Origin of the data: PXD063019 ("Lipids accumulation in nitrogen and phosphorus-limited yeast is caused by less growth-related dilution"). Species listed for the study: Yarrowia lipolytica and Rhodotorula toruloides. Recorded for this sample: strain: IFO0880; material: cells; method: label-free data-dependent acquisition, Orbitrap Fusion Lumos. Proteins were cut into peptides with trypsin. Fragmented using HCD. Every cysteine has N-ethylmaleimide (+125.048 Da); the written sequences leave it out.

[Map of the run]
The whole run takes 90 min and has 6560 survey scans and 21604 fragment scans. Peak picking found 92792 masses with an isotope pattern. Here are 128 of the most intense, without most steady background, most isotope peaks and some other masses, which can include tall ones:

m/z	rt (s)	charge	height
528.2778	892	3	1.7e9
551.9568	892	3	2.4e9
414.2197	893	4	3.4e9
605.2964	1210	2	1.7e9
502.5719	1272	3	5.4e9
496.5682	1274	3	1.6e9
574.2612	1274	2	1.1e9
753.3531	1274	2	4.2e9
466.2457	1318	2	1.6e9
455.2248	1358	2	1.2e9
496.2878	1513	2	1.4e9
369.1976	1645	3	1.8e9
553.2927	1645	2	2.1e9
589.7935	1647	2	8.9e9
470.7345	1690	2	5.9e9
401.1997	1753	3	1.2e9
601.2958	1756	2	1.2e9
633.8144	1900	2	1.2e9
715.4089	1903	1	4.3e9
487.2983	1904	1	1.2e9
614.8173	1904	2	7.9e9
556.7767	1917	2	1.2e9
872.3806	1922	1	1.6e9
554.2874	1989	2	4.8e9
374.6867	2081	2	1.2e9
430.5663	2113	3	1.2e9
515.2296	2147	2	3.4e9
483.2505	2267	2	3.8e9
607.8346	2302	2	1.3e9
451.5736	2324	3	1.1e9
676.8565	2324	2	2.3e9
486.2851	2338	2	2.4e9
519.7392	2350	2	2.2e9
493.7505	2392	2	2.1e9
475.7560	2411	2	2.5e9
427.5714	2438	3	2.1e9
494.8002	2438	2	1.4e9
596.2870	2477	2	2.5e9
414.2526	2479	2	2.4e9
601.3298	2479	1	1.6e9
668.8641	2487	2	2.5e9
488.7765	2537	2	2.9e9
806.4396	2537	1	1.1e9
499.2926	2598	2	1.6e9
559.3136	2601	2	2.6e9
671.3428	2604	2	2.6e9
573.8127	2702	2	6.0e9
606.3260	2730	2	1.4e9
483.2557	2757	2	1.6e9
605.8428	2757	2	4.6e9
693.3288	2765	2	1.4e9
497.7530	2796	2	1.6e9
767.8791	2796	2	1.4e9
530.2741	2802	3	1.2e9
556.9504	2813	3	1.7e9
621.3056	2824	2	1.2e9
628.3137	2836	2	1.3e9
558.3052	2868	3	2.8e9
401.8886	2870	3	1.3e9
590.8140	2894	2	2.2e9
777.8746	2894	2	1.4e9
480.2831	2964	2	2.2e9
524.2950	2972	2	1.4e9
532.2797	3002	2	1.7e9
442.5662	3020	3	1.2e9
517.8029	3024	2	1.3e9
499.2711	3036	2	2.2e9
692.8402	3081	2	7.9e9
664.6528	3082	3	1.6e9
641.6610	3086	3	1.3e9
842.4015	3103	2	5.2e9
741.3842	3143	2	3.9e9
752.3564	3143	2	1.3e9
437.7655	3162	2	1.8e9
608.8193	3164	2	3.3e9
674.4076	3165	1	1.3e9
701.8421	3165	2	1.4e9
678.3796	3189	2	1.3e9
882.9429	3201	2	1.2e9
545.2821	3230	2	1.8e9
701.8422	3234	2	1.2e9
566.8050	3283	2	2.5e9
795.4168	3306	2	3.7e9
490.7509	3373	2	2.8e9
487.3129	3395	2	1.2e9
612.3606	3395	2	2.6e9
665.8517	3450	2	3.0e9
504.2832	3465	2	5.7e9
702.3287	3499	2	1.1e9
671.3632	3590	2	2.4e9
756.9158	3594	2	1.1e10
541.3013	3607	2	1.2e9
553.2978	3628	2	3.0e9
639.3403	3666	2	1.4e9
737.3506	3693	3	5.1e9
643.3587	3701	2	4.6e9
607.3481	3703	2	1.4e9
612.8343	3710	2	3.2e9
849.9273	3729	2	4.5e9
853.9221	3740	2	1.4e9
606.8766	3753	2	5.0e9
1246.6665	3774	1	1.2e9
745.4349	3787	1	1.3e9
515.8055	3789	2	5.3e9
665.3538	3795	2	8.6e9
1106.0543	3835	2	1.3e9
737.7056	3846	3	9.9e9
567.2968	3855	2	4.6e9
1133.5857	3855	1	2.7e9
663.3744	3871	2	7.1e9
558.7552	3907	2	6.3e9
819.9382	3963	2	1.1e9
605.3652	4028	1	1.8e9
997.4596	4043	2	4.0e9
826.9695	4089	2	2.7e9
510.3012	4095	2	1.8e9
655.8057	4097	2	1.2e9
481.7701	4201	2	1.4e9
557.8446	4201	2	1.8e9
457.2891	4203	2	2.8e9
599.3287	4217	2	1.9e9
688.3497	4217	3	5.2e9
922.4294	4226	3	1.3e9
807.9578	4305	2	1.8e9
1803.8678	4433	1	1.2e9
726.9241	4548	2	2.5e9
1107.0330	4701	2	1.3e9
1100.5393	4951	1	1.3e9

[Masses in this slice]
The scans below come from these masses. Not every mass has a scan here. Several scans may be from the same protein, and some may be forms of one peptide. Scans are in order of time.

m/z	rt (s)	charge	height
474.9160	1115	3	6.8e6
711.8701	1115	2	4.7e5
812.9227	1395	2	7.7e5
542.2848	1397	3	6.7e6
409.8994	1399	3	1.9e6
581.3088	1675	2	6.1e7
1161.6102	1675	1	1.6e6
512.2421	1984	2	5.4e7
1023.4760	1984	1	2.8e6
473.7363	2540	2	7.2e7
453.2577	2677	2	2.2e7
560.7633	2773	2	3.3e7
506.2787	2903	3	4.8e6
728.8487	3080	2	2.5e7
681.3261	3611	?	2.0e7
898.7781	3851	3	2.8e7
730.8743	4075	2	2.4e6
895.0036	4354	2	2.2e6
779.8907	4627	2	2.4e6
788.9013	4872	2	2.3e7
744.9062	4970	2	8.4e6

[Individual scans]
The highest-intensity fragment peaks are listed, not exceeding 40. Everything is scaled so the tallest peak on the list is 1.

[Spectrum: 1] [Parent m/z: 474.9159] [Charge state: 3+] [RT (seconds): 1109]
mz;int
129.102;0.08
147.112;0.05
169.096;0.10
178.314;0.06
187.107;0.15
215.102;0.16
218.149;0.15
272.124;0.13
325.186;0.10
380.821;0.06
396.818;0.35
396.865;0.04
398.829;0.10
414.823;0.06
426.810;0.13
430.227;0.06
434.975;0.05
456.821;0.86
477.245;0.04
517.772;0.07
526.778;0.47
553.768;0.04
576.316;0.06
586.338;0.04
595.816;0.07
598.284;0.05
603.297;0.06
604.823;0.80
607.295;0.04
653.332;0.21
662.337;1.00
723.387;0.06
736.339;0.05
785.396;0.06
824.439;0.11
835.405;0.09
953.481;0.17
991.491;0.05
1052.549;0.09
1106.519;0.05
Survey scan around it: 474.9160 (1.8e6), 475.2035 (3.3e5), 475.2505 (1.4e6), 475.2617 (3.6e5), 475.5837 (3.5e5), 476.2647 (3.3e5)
Proposed peptides:
* VN[Deamidated]GVVETHRPDAK (confident)
Protein: 26S proteasome regulatory subunit N7 (Rt10032_c03g1629, A0A511KBA3)
Matched peaks: 147.11: y1; 218.15: y2; 430.23: y4; 586.34: y5; 723.39: y6; 824.44: y7; 953.48: y8; 477.25: y8^2; 1052.55: y9; 526.78: y9^2; 576.32: y10^2; 604.82: y11^2; 662.34: y12^2; 215.10: b2; 272.12: b3; 603.30: b11^2; 129.10: y1-H2O; 517.77: y9-H2O^2; 595.82: y11-H2O^2; 653.33: y12-H2O^2; 187.11: a2

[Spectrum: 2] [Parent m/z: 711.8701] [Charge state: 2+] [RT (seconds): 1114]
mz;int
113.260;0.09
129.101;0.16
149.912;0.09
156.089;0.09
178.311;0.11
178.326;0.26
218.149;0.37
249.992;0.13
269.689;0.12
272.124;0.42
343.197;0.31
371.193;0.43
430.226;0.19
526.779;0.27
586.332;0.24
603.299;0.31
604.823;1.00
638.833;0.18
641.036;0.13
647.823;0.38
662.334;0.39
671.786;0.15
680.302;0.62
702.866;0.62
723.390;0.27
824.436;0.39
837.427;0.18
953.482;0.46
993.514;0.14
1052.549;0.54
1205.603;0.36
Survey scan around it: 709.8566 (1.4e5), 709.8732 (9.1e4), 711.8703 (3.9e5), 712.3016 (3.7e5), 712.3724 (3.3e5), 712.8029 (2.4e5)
Same neutral mass as scan 1, in a different charge state and at about the same time. Shared peaks include that scan's y5, y6, y7, y8, y9, y9^2, y11^2 and y12^2.
Proposed peptides:
* VN[Deamidated]GVVETHRPDAK (confident)
Protein: 26S proteasome regulatory subunit N7 (Rt10032_c03g1629, A0A511KBA3)
Matched peaks: 218.15: y2; 430.23: y4; 586.33: y5; 723.39: y6; 824.44: y7; 953.48: y8; 1052.55: y9; 526.78: y9^2; 604.82: y11^2; 662.33: y12^2; 272.12: b3; 371.19: b4; 993.51: b9; 1205.60: b11; 603.30: b11^2; 129.10: y1-H2O; 343.20: a4; 702.87: prec-H2O^2

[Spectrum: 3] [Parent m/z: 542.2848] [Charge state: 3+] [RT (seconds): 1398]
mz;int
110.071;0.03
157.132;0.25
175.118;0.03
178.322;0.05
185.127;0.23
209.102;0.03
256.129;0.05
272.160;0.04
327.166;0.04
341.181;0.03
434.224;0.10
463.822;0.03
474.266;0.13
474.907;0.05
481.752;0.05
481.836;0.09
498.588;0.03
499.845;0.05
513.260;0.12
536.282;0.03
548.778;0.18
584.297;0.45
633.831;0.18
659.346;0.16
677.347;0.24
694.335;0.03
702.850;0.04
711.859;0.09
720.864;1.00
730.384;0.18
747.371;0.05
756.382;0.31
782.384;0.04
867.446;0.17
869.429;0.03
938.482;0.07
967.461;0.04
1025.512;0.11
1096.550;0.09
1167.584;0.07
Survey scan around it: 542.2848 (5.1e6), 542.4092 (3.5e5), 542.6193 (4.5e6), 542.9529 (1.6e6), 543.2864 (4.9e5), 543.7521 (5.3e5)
Proposed peptides:
* LASSVAASAHAGQPTTR (confident)
Protein: RNA polymerase Rpc34 subunit-domain containing protein (FGENESH: predicted gene_3.663, A0A0K3CGR5)
Matched peaks: 175.12: y1; 474.27: y4; 659.35: y6; 730.38: y7; 867.45: y8; 434.22: y8^2; 938.48: y9; 1025.51: y10; 513.26: y10^2; 1096.55: y11; 548.78: y11^2; 1167.58: y12; 584.30: y12^2; 633.83: y13^2; 677.35: y14^2; 720.86: y15^2; 756.38: y16^2; 185.13: b2; 272.16: b3; 711.86: y15-H2O^2; 747.37: y16-H2O^2; 341.18: b4-H2O; 157.13: a2; 536.28: prec-H2O^3; 209.10: internal AH; 327.17: internal QPT; 110.07: immonium H

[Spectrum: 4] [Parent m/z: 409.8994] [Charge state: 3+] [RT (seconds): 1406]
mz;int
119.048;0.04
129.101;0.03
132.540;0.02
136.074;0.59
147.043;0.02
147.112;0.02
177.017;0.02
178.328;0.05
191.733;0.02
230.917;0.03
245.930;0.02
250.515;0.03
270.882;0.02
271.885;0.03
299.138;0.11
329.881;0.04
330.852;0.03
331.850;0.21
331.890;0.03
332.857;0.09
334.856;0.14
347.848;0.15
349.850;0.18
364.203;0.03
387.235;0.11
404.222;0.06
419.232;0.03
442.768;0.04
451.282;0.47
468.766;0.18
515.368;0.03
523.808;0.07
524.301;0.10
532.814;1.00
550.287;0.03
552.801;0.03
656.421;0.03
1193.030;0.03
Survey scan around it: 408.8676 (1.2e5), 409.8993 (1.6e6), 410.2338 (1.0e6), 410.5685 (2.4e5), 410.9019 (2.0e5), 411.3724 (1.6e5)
Proposed peptides:
* YYTRELRVK (likely)
Protein: 26S proteasome regulatory subunit N7 (Rt10032_c03g1629, A0A511KBA3), if the peptide is right
Matched peaks: 147.11: y1; 515.37: y4; 451.28: y7^2; 532.81: y8^2; 129.10: y1-H2O; 442.77: y7-NH3^2; 523.81: y8-H2O^2; 524.30: y8-NH3^2; 299.14: a2; 404.22: prec-NH3^3; 136.07: immonium Y

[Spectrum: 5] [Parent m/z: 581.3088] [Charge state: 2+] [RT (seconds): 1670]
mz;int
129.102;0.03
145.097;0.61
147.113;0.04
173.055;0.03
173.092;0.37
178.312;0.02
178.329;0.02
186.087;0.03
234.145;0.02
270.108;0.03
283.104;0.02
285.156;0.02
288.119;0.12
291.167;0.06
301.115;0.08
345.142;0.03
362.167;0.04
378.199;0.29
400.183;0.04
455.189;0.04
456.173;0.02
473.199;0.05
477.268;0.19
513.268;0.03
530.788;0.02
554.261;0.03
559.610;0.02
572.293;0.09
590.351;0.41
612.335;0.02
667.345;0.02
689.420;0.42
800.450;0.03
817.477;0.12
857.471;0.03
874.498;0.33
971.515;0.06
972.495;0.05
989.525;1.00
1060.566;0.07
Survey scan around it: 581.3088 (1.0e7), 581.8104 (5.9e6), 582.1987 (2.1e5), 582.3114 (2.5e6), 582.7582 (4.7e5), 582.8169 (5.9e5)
Proposed peptides:
* TADGQVLVSGSK (confident)
Protein: BY PROTMAP: gi|472586778|gb|EMS24297.1| U3 small nucleolar RNA-associated protein 13 [Rhodosporidium toruloides NP11] gi|647398191|emb|CDR41850.1| RHTO0S06e07074g1_1 [Rhodosporidium toruloides] (FGENESH: predicted gene_3.463, A0A0K3CG26)
Matched peaks: 147.11: y1; 234.15: y2; 291.17: y3; 378.20: y4; 477.27: y5; 590.35: y6; 689.42: y7; 817.48: y8; 874.50: y9; 989.53: y10; 1060.57: y11; 530.79: y11^2; 173.09: b2; 288.12: b3; 345.14: b4; 473.20: b5; 129.10: y1-H2O; 800.45: y8-NH3; 857.47: y9-NH3; 971.52: y10-H2O; 972.50: y10-NH3; 270.11: b3-H2O; 455.19: b5-H2O; 456.17: b5-NH3; 554.26: b6-H2O; 667.35: b7-H2O; 145.10: a2; 173.06: internal DG; 186.09: internal GQ; 285.16: internal GQV; 301.12: internal DGQ; 400.18: internal DGQV

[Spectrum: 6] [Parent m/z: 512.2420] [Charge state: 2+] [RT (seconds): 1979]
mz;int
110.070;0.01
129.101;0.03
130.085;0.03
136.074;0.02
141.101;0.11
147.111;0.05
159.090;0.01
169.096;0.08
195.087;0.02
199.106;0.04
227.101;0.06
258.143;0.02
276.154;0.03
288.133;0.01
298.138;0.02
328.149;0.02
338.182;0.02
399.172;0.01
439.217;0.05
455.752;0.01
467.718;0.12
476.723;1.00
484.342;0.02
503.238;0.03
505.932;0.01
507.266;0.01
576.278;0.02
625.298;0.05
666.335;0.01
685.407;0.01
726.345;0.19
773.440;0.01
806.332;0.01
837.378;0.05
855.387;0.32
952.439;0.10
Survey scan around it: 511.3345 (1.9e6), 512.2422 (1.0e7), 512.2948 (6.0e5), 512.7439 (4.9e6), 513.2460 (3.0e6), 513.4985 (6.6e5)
Proposed peptides:
* APETWYEK (confident)
Protein: BY PROTMAP: gi|472584091|gb|EMS21697.1| amino acid transmembrane transporter [Rhodosporidium toruloides NP11] gi|647394586|emb|CDR35817.1| RHTO0S01e07734g1_1 [Rhodosporidium toruloides] (FGENESH: predicted gene_10.19, A0A0K3CQ72)
Matched peaks: 147.11: y1; 276.15: y2; 439.22: y3; 625.30: y4; 726.35: y5; 855.39: y6; 952.44: y7; 476.72: y7^2; 169.10: b2; 298.14: b3; 129.10: y1-H2O; 130.09: y1-NH3; 258.14: y2-H2O; 837.38: y6-H2O; 467.72: y7-H2O^2; 141.10: a2; 503.24: prec-H2O^2; 199.11: internal PE-CO; 227.10: internal PE; 288.13: internal TW; 328.15: internal PET; 806.33: internal PETWYE; 136.07: immonium Y; 159.09: immonium W

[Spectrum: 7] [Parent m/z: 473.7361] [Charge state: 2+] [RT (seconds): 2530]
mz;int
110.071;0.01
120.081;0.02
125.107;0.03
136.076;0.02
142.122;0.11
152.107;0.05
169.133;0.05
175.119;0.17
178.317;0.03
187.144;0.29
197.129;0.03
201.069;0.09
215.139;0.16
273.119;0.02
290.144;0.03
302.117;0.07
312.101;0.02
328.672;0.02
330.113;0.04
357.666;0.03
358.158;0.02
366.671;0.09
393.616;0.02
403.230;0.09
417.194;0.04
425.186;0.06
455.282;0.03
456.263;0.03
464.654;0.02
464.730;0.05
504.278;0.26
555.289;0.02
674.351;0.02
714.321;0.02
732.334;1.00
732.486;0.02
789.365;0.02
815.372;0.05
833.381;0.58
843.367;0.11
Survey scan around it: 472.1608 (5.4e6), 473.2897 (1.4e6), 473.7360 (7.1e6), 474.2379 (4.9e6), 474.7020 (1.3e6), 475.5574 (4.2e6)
Proposed peptides:
* LTCTIDR (confident)
Protein: 26S proteasome regulatory subunit N7 (Rt10032_c03g1629, A0A511KBA3)
Matched peaks: 175.12: y1; 290.14: y2; 403.23: y3; 504.28: y4; 732.33: y5; 366.67: y5^2; 833.38: y6; 417.19: y6^2; 215.14: b2; 273.12: y2-NH3; 714.32: y5-H2O; 357.67: y5-H2O^2; 358.16: y5-NH3^2; 815.37: y6-H2O; 197.13: b2-H2O; 425.19: b3-H2O; 187.14: a2; 464.73: prec-H2O^2; 302.12: internal TC-CO; 312.10: internal TC-H2O; 330.11: internal TC

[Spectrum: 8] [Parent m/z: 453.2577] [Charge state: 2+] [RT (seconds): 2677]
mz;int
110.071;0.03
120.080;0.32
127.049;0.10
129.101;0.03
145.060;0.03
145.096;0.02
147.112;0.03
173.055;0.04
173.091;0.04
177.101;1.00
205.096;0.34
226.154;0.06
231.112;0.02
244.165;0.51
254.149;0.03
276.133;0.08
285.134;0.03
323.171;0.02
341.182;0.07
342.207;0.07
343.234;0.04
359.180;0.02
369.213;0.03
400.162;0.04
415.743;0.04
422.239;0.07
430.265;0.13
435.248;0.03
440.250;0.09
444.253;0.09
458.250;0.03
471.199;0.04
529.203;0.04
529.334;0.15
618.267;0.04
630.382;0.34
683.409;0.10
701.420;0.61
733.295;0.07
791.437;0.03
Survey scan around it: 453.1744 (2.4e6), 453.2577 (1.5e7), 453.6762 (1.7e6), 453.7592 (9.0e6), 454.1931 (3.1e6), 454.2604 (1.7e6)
Proposed peptides:
* GFATVSVPK (confident)
Protein: RNA helicase (FGENESH: predicted gene_5.250, A0A0K3CAT6)
Matched peaks: 147.11: y1; 244.17: y2; 343.23: y3; 430.27: y4; 529.33: y5; 630.38: y6; 701.42: y7; 205.10: b2; 276.13: b3; 129.10: y1-H2O; 226.15: y2-H2O; 683.41: y7-H2O; 342.21: y7-H2O^2; 415.74: y8-H2O^2; 177.10: a2; 444.25: prec-H2O^2; 145.10: internal AT-CO; 173.09: internal AT; 120.08: immonium F

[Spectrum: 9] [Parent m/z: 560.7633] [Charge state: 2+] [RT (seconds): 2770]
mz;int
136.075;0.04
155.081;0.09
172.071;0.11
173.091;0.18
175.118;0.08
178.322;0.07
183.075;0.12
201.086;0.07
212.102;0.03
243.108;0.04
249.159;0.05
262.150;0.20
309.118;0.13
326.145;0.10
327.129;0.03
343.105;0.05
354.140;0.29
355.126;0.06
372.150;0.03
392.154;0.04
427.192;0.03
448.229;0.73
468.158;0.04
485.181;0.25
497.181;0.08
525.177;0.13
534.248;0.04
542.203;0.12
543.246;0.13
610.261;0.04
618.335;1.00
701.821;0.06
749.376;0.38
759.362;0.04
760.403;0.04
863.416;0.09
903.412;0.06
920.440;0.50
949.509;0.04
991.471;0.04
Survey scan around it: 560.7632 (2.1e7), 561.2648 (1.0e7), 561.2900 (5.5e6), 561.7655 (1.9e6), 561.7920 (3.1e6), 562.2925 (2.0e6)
Proposed peptides:
* EAGNMGIWSR (confident)
Protein: RNA polymerase Rpc34 subunit-domain containing protein (FGENESH: predicted gene_3.663, A0A0K3CGR5)
Matched peaks: 175.12: y1; 262.15: y2; 448.23: y3; 618.34: y5; 749.38: y6; 863.42: y7; 920.44: y8; 991.47: y9; 201.09: b2; 372.15: b4; 903.41: y8-NH3; 183.08: b2-H2O; 354.14: b4-H2O; 355.13: b4-NH3; 485.18: b5-H2O; 542.20: b6-H2O; 173.09: a2; 172.07: internal GN; 243.11: internal AGN

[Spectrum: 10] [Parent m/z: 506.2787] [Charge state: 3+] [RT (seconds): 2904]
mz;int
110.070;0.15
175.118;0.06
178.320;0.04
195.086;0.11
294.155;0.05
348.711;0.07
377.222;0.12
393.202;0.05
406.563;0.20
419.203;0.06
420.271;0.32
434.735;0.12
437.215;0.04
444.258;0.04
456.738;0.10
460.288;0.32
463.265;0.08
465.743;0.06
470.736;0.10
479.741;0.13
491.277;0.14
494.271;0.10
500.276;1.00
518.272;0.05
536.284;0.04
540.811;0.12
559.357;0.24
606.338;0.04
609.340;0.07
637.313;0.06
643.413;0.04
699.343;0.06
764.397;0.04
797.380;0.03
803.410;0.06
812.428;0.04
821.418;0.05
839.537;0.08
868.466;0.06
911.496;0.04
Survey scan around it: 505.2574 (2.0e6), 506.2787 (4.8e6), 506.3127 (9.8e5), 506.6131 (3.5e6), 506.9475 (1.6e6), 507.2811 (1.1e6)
Proposed peptides:
* EGLHVLDGHVSVVR (confident)
Protein: BY PROTMAP: gi|472586778|gb|EMS24297.1| U3 small nucleolar RNA-associated protein 13 [Rhodosporidium toruloides NP11] gi|647398191|emb|CDR41850.1| RHTO0S06e07074g1_1 [Rhodosporidium toruloides] (FGENESH: predicted gene_3.463, A0A0K3CG26)
Matched peaks: 175.12: y1; 460.29: y4; 559.36: y5; 348.71: y6^2; 377.22: y7^2; 868.47: y8; 434.74: y8^2; 491.28: y9^2; 540.81: y10^2; 609.34: y11^2; 406.56: y11^3; 444.26: y12^3; 463.27: y13^3; 437.22: b4; 536.28: b5; 764.40: b7; 821.42: b8; 479.74: b9^2; 419.20: b4-H2O; 518.27: b5-H2O; 803.41: b8-H2O; 470.74: b9-H2O^2; 500.28: prec-H2O^3; 195.09: internal GH; 294.16: internal GHV; 110.07: immonium H

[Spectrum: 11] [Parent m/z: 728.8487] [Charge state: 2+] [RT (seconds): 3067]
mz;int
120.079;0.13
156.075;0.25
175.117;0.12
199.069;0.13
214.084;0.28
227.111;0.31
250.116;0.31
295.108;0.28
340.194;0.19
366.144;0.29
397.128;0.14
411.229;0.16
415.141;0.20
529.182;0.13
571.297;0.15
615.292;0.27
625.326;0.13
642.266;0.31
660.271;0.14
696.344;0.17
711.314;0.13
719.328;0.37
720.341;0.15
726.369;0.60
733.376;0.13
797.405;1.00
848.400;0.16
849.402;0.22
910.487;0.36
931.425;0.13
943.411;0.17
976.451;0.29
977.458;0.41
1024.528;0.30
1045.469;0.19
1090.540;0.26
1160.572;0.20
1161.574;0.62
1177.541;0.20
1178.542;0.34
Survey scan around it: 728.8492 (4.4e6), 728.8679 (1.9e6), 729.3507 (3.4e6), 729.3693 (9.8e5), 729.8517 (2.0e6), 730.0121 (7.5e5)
Proposed peptides:
* ESDTNLATDVAIAH (confident)
Protein: DNA 5'-3' helicase (AAT19DRAFT_11041, A0A2S9ZYR2)
Matched peaks: 156.08: y1; 227.11: y2; 340.19: y3; 411.23: y4; 625.33: y6; 726.37: y7; 797.41: y8; 910.49: y9; 1024.53: y10; 660.27: b6; 199.07: b2-H2O; 415.14: b4-H2O; 529.18: b5-H2O; 642.27: b6-H2O

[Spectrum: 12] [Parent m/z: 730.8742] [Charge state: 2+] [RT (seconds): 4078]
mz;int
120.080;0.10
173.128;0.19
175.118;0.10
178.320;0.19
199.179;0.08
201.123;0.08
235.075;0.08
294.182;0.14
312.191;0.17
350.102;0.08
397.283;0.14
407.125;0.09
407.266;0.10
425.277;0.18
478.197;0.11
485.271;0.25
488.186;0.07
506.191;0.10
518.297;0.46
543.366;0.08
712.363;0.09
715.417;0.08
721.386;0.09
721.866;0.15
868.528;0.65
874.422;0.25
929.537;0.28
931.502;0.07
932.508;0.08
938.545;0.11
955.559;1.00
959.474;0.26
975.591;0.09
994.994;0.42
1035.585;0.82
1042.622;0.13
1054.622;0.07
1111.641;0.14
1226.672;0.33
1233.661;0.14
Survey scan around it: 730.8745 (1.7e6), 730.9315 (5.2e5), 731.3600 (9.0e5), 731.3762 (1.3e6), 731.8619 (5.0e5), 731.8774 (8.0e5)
Proposed peptides:
* SM[Oxidation]DGVSPEVLAALR (confident)
Protein: BY PROTMAP: gi|342321297|gb|EGU13231.1| putative Transporter [Rhodotorula glutinis ATCC 204091] (FGENESH: predicted gene_9.355, A0A0K3CJN8)
Matched peaks: 175.12: y1; 543.37: y5; 868.53: y8; 955.56: y9; 1054.62: y10; 1111.64: y11; 1226.67: y12; 235.08: b2; 350.10: b3; 407.13: b4; 506.19: b5; 938.55: y9-NH3; 488.19: b5-H2O; 478.20: a5; 721.87: prec-H2O^2

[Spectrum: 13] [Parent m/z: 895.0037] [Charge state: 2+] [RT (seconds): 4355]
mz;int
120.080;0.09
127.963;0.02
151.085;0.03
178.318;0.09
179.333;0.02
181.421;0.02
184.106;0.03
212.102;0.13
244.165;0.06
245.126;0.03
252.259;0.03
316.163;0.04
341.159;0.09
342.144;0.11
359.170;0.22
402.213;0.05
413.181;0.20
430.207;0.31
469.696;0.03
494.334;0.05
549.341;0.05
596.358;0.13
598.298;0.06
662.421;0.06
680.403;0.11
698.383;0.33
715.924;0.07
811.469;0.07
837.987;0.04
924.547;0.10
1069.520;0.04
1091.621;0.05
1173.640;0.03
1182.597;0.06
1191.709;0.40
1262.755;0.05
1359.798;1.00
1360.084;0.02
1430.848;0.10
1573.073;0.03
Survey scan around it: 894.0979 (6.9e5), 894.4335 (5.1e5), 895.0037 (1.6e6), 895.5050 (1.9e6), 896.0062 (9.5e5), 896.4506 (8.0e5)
Proposed peptides:
* NPFAPAPGIIIPQTQPK (confident)
Protein: BY PROTMAP: gi|342320129|gb|EGU12072.1| ENTH domain-containing protein [Rhodotorula glutinis ATCC 204091] (FGENESH: predicted gene_3.443, A0A0K3CG07)
Matched peaks: 244.17: y2; 698.38: y6; 811.47: y7; 924.55: y8; 1191.71: y11; 596.36: y11^2; 1262.76: y12; 1359.80: y13; 680.40: y13^2; 1430.85: y14; 715.92: y14^2; 837.99: y16^2; 212.10: b2; 359.17: b3; 430.21: b4; 598.30: b6; 1091.62: b11; 341.16: b3-H2O; 342.14: b3-NH3; 413.18: b4-NH3; 184.11: a2; 402.21: a4; 245.13: internal PF; 316.16: internal PFA; 494.33: internal PGIII; 549.34: internal PAPGII; 120.08: immonium F

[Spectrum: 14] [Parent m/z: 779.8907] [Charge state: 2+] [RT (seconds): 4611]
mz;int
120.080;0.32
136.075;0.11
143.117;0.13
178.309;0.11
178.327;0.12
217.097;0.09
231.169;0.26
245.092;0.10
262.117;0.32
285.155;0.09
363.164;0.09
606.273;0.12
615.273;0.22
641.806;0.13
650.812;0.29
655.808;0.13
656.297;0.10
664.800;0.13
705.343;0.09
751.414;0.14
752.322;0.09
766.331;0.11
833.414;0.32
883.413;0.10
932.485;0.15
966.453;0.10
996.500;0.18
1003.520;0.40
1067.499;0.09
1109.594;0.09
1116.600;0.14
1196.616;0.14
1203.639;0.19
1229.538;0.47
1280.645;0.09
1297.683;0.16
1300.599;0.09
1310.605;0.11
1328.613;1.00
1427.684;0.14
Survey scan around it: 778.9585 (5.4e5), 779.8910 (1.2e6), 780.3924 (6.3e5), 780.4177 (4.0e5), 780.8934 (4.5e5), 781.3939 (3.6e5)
Proposed peptides:
* FNTSLLEGHDDVVL (confident)
Protein: BY PROTMAP: gi|472586778|gb|EMS24297.1| U3 small nucleolar RNA-associated protein 13 [Rhodosporidium toruloides NP11] gi|647398191|emb|CDR41850.1| RHTO0S06e07074g1_1 [Rhodosporidium toruloides] (FGENESH: predicted gene_3.463, A0A0K3CG26)
Matched peaks: 231.17: y2; 883.41: y8; 996.50: y9; 1109.59: y10; 1196.62: y11; 1297.68: y12; 262.12: b2; 363.16: b3; 1229.54: b11; 615.27: b11^2; 1328.61: b12; 664.80: b12^2; 1427.68: b13; 245.09: b2-NH3; 606.27: b11-H2O^2; 1310.61: b12-H2O; 655.81: b12-H2O^2; 656.30: b12-NH3^2; 705.34: b13-H2O^2; 120.08: immonium F

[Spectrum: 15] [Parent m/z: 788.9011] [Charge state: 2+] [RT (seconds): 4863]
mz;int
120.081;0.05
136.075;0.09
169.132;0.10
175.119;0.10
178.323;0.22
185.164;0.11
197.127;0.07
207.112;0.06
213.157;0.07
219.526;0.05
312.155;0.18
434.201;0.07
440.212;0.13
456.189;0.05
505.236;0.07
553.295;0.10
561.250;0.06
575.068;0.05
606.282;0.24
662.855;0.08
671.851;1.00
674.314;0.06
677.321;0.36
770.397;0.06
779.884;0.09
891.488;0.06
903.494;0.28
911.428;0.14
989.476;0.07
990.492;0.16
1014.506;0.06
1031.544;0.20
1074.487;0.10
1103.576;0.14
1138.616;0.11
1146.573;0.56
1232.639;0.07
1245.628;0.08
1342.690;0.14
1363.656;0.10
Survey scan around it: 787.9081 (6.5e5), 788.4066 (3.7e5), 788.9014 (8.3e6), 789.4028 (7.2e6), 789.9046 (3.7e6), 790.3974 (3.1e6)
Proposed peptides:
* FSPVDQILATASGDR (confident)
Protein: BY PROTMAP: gi|472586778|gb|EMS24297.1| U3 small nucleolar RNA-associated protein 13 [Rhodosporidium toruloides NP11] gi|647398191|emb|CDR41850.1| RHTO0S06e07074g1_1 [Rhodosporidium toruloides] (FGENESH: predicted gene_3.463, A0A0K3CG26)
Matched peaks: 175.12: y1; 434.20: y4; 505.24: y5; 606.28: y6; 677.32: y7; 903.49: y9; 1031.54: y10; 1146.57: y11; 1342.69: y13; 671.85: y13^2; 674.31: b6; 207.11: a2; 169.13: internal PV-CO; 197.13: internal PV; 312.16: internal PVD; 440.21: internal PVDQ; 553.30: internal PVDQI; 120.08: immonium F

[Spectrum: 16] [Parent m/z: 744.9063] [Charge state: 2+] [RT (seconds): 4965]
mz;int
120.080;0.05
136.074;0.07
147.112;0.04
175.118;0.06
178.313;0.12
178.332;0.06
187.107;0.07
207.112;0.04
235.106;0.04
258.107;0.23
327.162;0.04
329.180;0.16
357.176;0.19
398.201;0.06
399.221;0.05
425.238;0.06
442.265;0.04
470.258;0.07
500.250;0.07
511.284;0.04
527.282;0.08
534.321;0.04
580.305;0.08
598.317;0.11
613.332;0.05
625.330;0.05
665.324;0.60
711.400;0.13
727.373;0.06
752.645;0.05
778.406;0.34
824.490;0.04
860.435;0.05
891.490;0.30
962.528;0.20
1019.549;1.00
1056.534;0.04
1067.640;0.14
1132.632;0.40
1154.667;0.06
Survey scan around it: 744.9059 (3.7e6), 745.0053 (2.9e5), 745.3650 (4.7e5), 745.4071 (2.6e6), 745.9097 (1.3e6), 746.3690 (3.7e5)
Proposed peptides:
* AADVLGALIPYTER (confident)
Protein: BY PROTMAP: gi|472586778|gb|EMS24297.1| U3 small nucleolar RNA-associated protein 13 [Rhodosporidium toruloides NP11] gi|647398191|emb|CDR41850.1| RHTO0S06e07074g1_1 [Rhodosporidium toruloides] (FGENESH: predicted gene_3.463, A0A0K3CG26)
Matched peaks: 175.12: y1; 665.32: y5; 778.41: y6; 891.49: y7; 962.53: y8; 1019.55: y9; 1132.63: y10; 258.11: b3; 357.18: b4; 470.26: b5; 527.28: b6; 598.32: b7; 711.40: b8; 824.49: b9; 580.31: b7-H2O; 329.18: a4; 442.27: a5; 399.22: internal ADVL; 136.07: immonium Y

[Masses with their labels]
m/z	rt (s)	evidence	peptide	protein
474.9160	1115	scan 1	VN[Deamidated]GVVETHRPDAK	26S proteasome regulatory subunit N7 (A0A511KBA3)
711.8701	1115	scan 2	VN[Deamidated]GVVETHRPDAK	26S proteasome regulatory subunit N7 (A0A511KBA3)
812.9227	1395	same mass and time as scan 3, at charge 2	LASSVAASAHAGQPTTR	RNA polymerase Rpc34 subunit-domain containing protein (A0A0K3CGR5)
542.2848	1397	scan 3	LASSVAASAHAGQPTTR	RNA polymerase Rpc34 subunit-domain containing protein (A0A0K3CGR5)
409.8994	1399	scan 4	YYTRELRVK (uncertain)	26S proteasome regulatory subunit N7 (A0A511KBA3), if the peptide is right
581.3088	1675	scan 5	TADGQVLVSGSK	BY PROTMAP: gi|472586778|gb|EMS24297.1| U3 small nucleolar RNA-associated protein 13 [Rhodosporidium toruloides NP11] gi|647398191|emb|CDR41850.1| RHTO0S06e07074g1_1 [Rhodosporidium toruloides] (A0A0K3CG26)
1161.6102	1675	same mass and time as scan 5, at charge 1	TADGQVLVSGSK	BY PROTMAP: gi|472586778|gb|EMS24297.1| U3 small nucleolar RNA-associated protein 13 [Rhodosporidium toruloides NP11] gi|647398191|emb|CDR41850.1| RHTO0S06e07074g1_1 [Rhodosporidium toruloides] (A0A0K3CG26)
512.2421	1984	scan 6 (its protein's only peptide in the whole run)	APETWYEK	BY PROTMAP: gi|472584091|gb|EMS21697.1| amino acid transmembrane transporter [Rhodosporidium toruloides NP11] gi|647394586|emb|CDR35817.1| RHTO0S01e07734g1_1 [Rhodosporidium toruloides] (A0A0K3CQ72) (rests on one peptide)
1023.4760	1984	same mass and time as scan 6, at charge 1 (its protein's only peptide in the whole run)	APETWYEK	BY PROTMAP: gi|472584091|gb|EMS21697.1| amino acid transmembrane transporter [Rhodosporidium toruloides NP11] gi|647394586|emb|CDR35817.1| RHTO0S01e07734g1_1 [Rhodosporidium toruloides] (A0A0K3CQ72) (rests on one peptide)
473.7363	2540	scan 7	LTCTIDR	26S proteasome regulatory subunit N7 (A0A511KBA3)
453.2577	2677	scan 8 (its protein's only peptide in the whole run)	GFATVSVPK	RNA helicase (A0A0K3CAT6) (rests on one peptide)
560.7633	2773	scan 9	EAGNMGIWSR	RNA polymerase Rpc34 subunit-domain containing protein (A0A0K3CGR5)
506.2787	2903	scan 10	EGLHVLDGHVSVVR	BY PROTMAP: gi|472586778|gb|EMS24297.1| U3 small nucleolar RNA-associated protein 13 [Rhodosporidium toruloides NP11] gi|647398191|emb|CDR41850.1| RHTO0S06e07074g1_1 [Rhodosporidium toruloides] (A0A0K3CG26)
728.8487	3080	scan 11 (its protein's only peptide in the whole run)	ESDTNLATDVAIAH	DNA 5'-3' helicase (A0A2S9ZYR2) (rests on one peptide)
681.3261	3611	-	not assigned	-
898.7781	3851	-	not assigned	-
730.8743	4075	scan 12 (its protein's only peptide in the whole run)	SM[Oxidation]DGVSPEVLAALR	BY PROTMAP: gi|342321297|gb|EGU13231.1| putative Transporter [Rhodotorula glutinis ATCC 204091] (A0A0K3CJN8) (rests on one peptide)
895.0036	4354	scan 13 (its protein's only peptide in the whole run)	NPFAPAPGIIIPQTQPK	BY PROTMAP: gi|342320129|gb|EGU12072.1| ENTH domain-containing protein [Rhodotorula glutinis ATCC 204091] (A0A0K3CG07) (rests on one peptide)
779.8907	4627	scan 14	FNTSLLEGHDDVVL	BY PROTMAP: gi|472586778|gb|EMS24297.1| U3 small nucleolar RNA-associated protein 13 [Rhodosporidium toruloides NP11] gi|647398191|emb|CDR41850.1| RHTO0S06e07074g1_1 [Rhodosporidium toruloides] (A0A0K3CG26)
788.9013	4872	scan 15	FSPVDQILATASGDR	BY PROTMAP: gi|472586778|gb|EMS24297.1| U3 small nucleolar RNA-associated protein 13 [Rhodosporidium toruloides NP11] gi|647398191|emb|CDR41850.1| RHTO0S06e07074g1_1 [Rhodosporidium toruloides] (A0A0K3CG26)
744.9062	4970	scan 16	AADVLGALIPYTER	BY PROTMAP: gi|472586778|gb|EMS24297.1| U3 small nucleolar RNA-associated protein 13 [Rhodosporidium toruloides NP11] gi|647398191|emb|CDR41850.1| RHTO0S06e07074g1_1 [Rhodosporidium toruloides] (A0A0K3CG26)

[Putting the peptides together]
- Scans 1, 2 and 7: 2 peptides of 26S proteasome regulatory subunit N7 (Rt10032_c03g1629, A0A511KBA3). These scans cover residues 349-368 of its 394 residues. Scan 4 may belong here too.
- Scans 3 and 9: 2 peptides of RNA polymerase Rpc34 subunit-domain containing protein (FGENESH: predicted gene_3.663, A0A0K3CGR5). These scans cover residues 112-121 and 510-526 of its 581 residues.
- Scans 5, 10, 14, 15 and 16: 5 peptides of BY PROTMAP: gi|472586778|gb|EMS24297.1| U3 small nucleolar RNA-associated protein 13 [Rhodosporidium toruloides NP11] gi|647398191|emb|CDR41850.1| RHTO0S06e07074g1_1 [Rhodosporidium toruloides] (FGENESH: predicted gene_3.463, A0A0K3CG26). These scans cover residues 195-208, 396-409, 414-425, 573-587 and 857-870 of its 916 residues.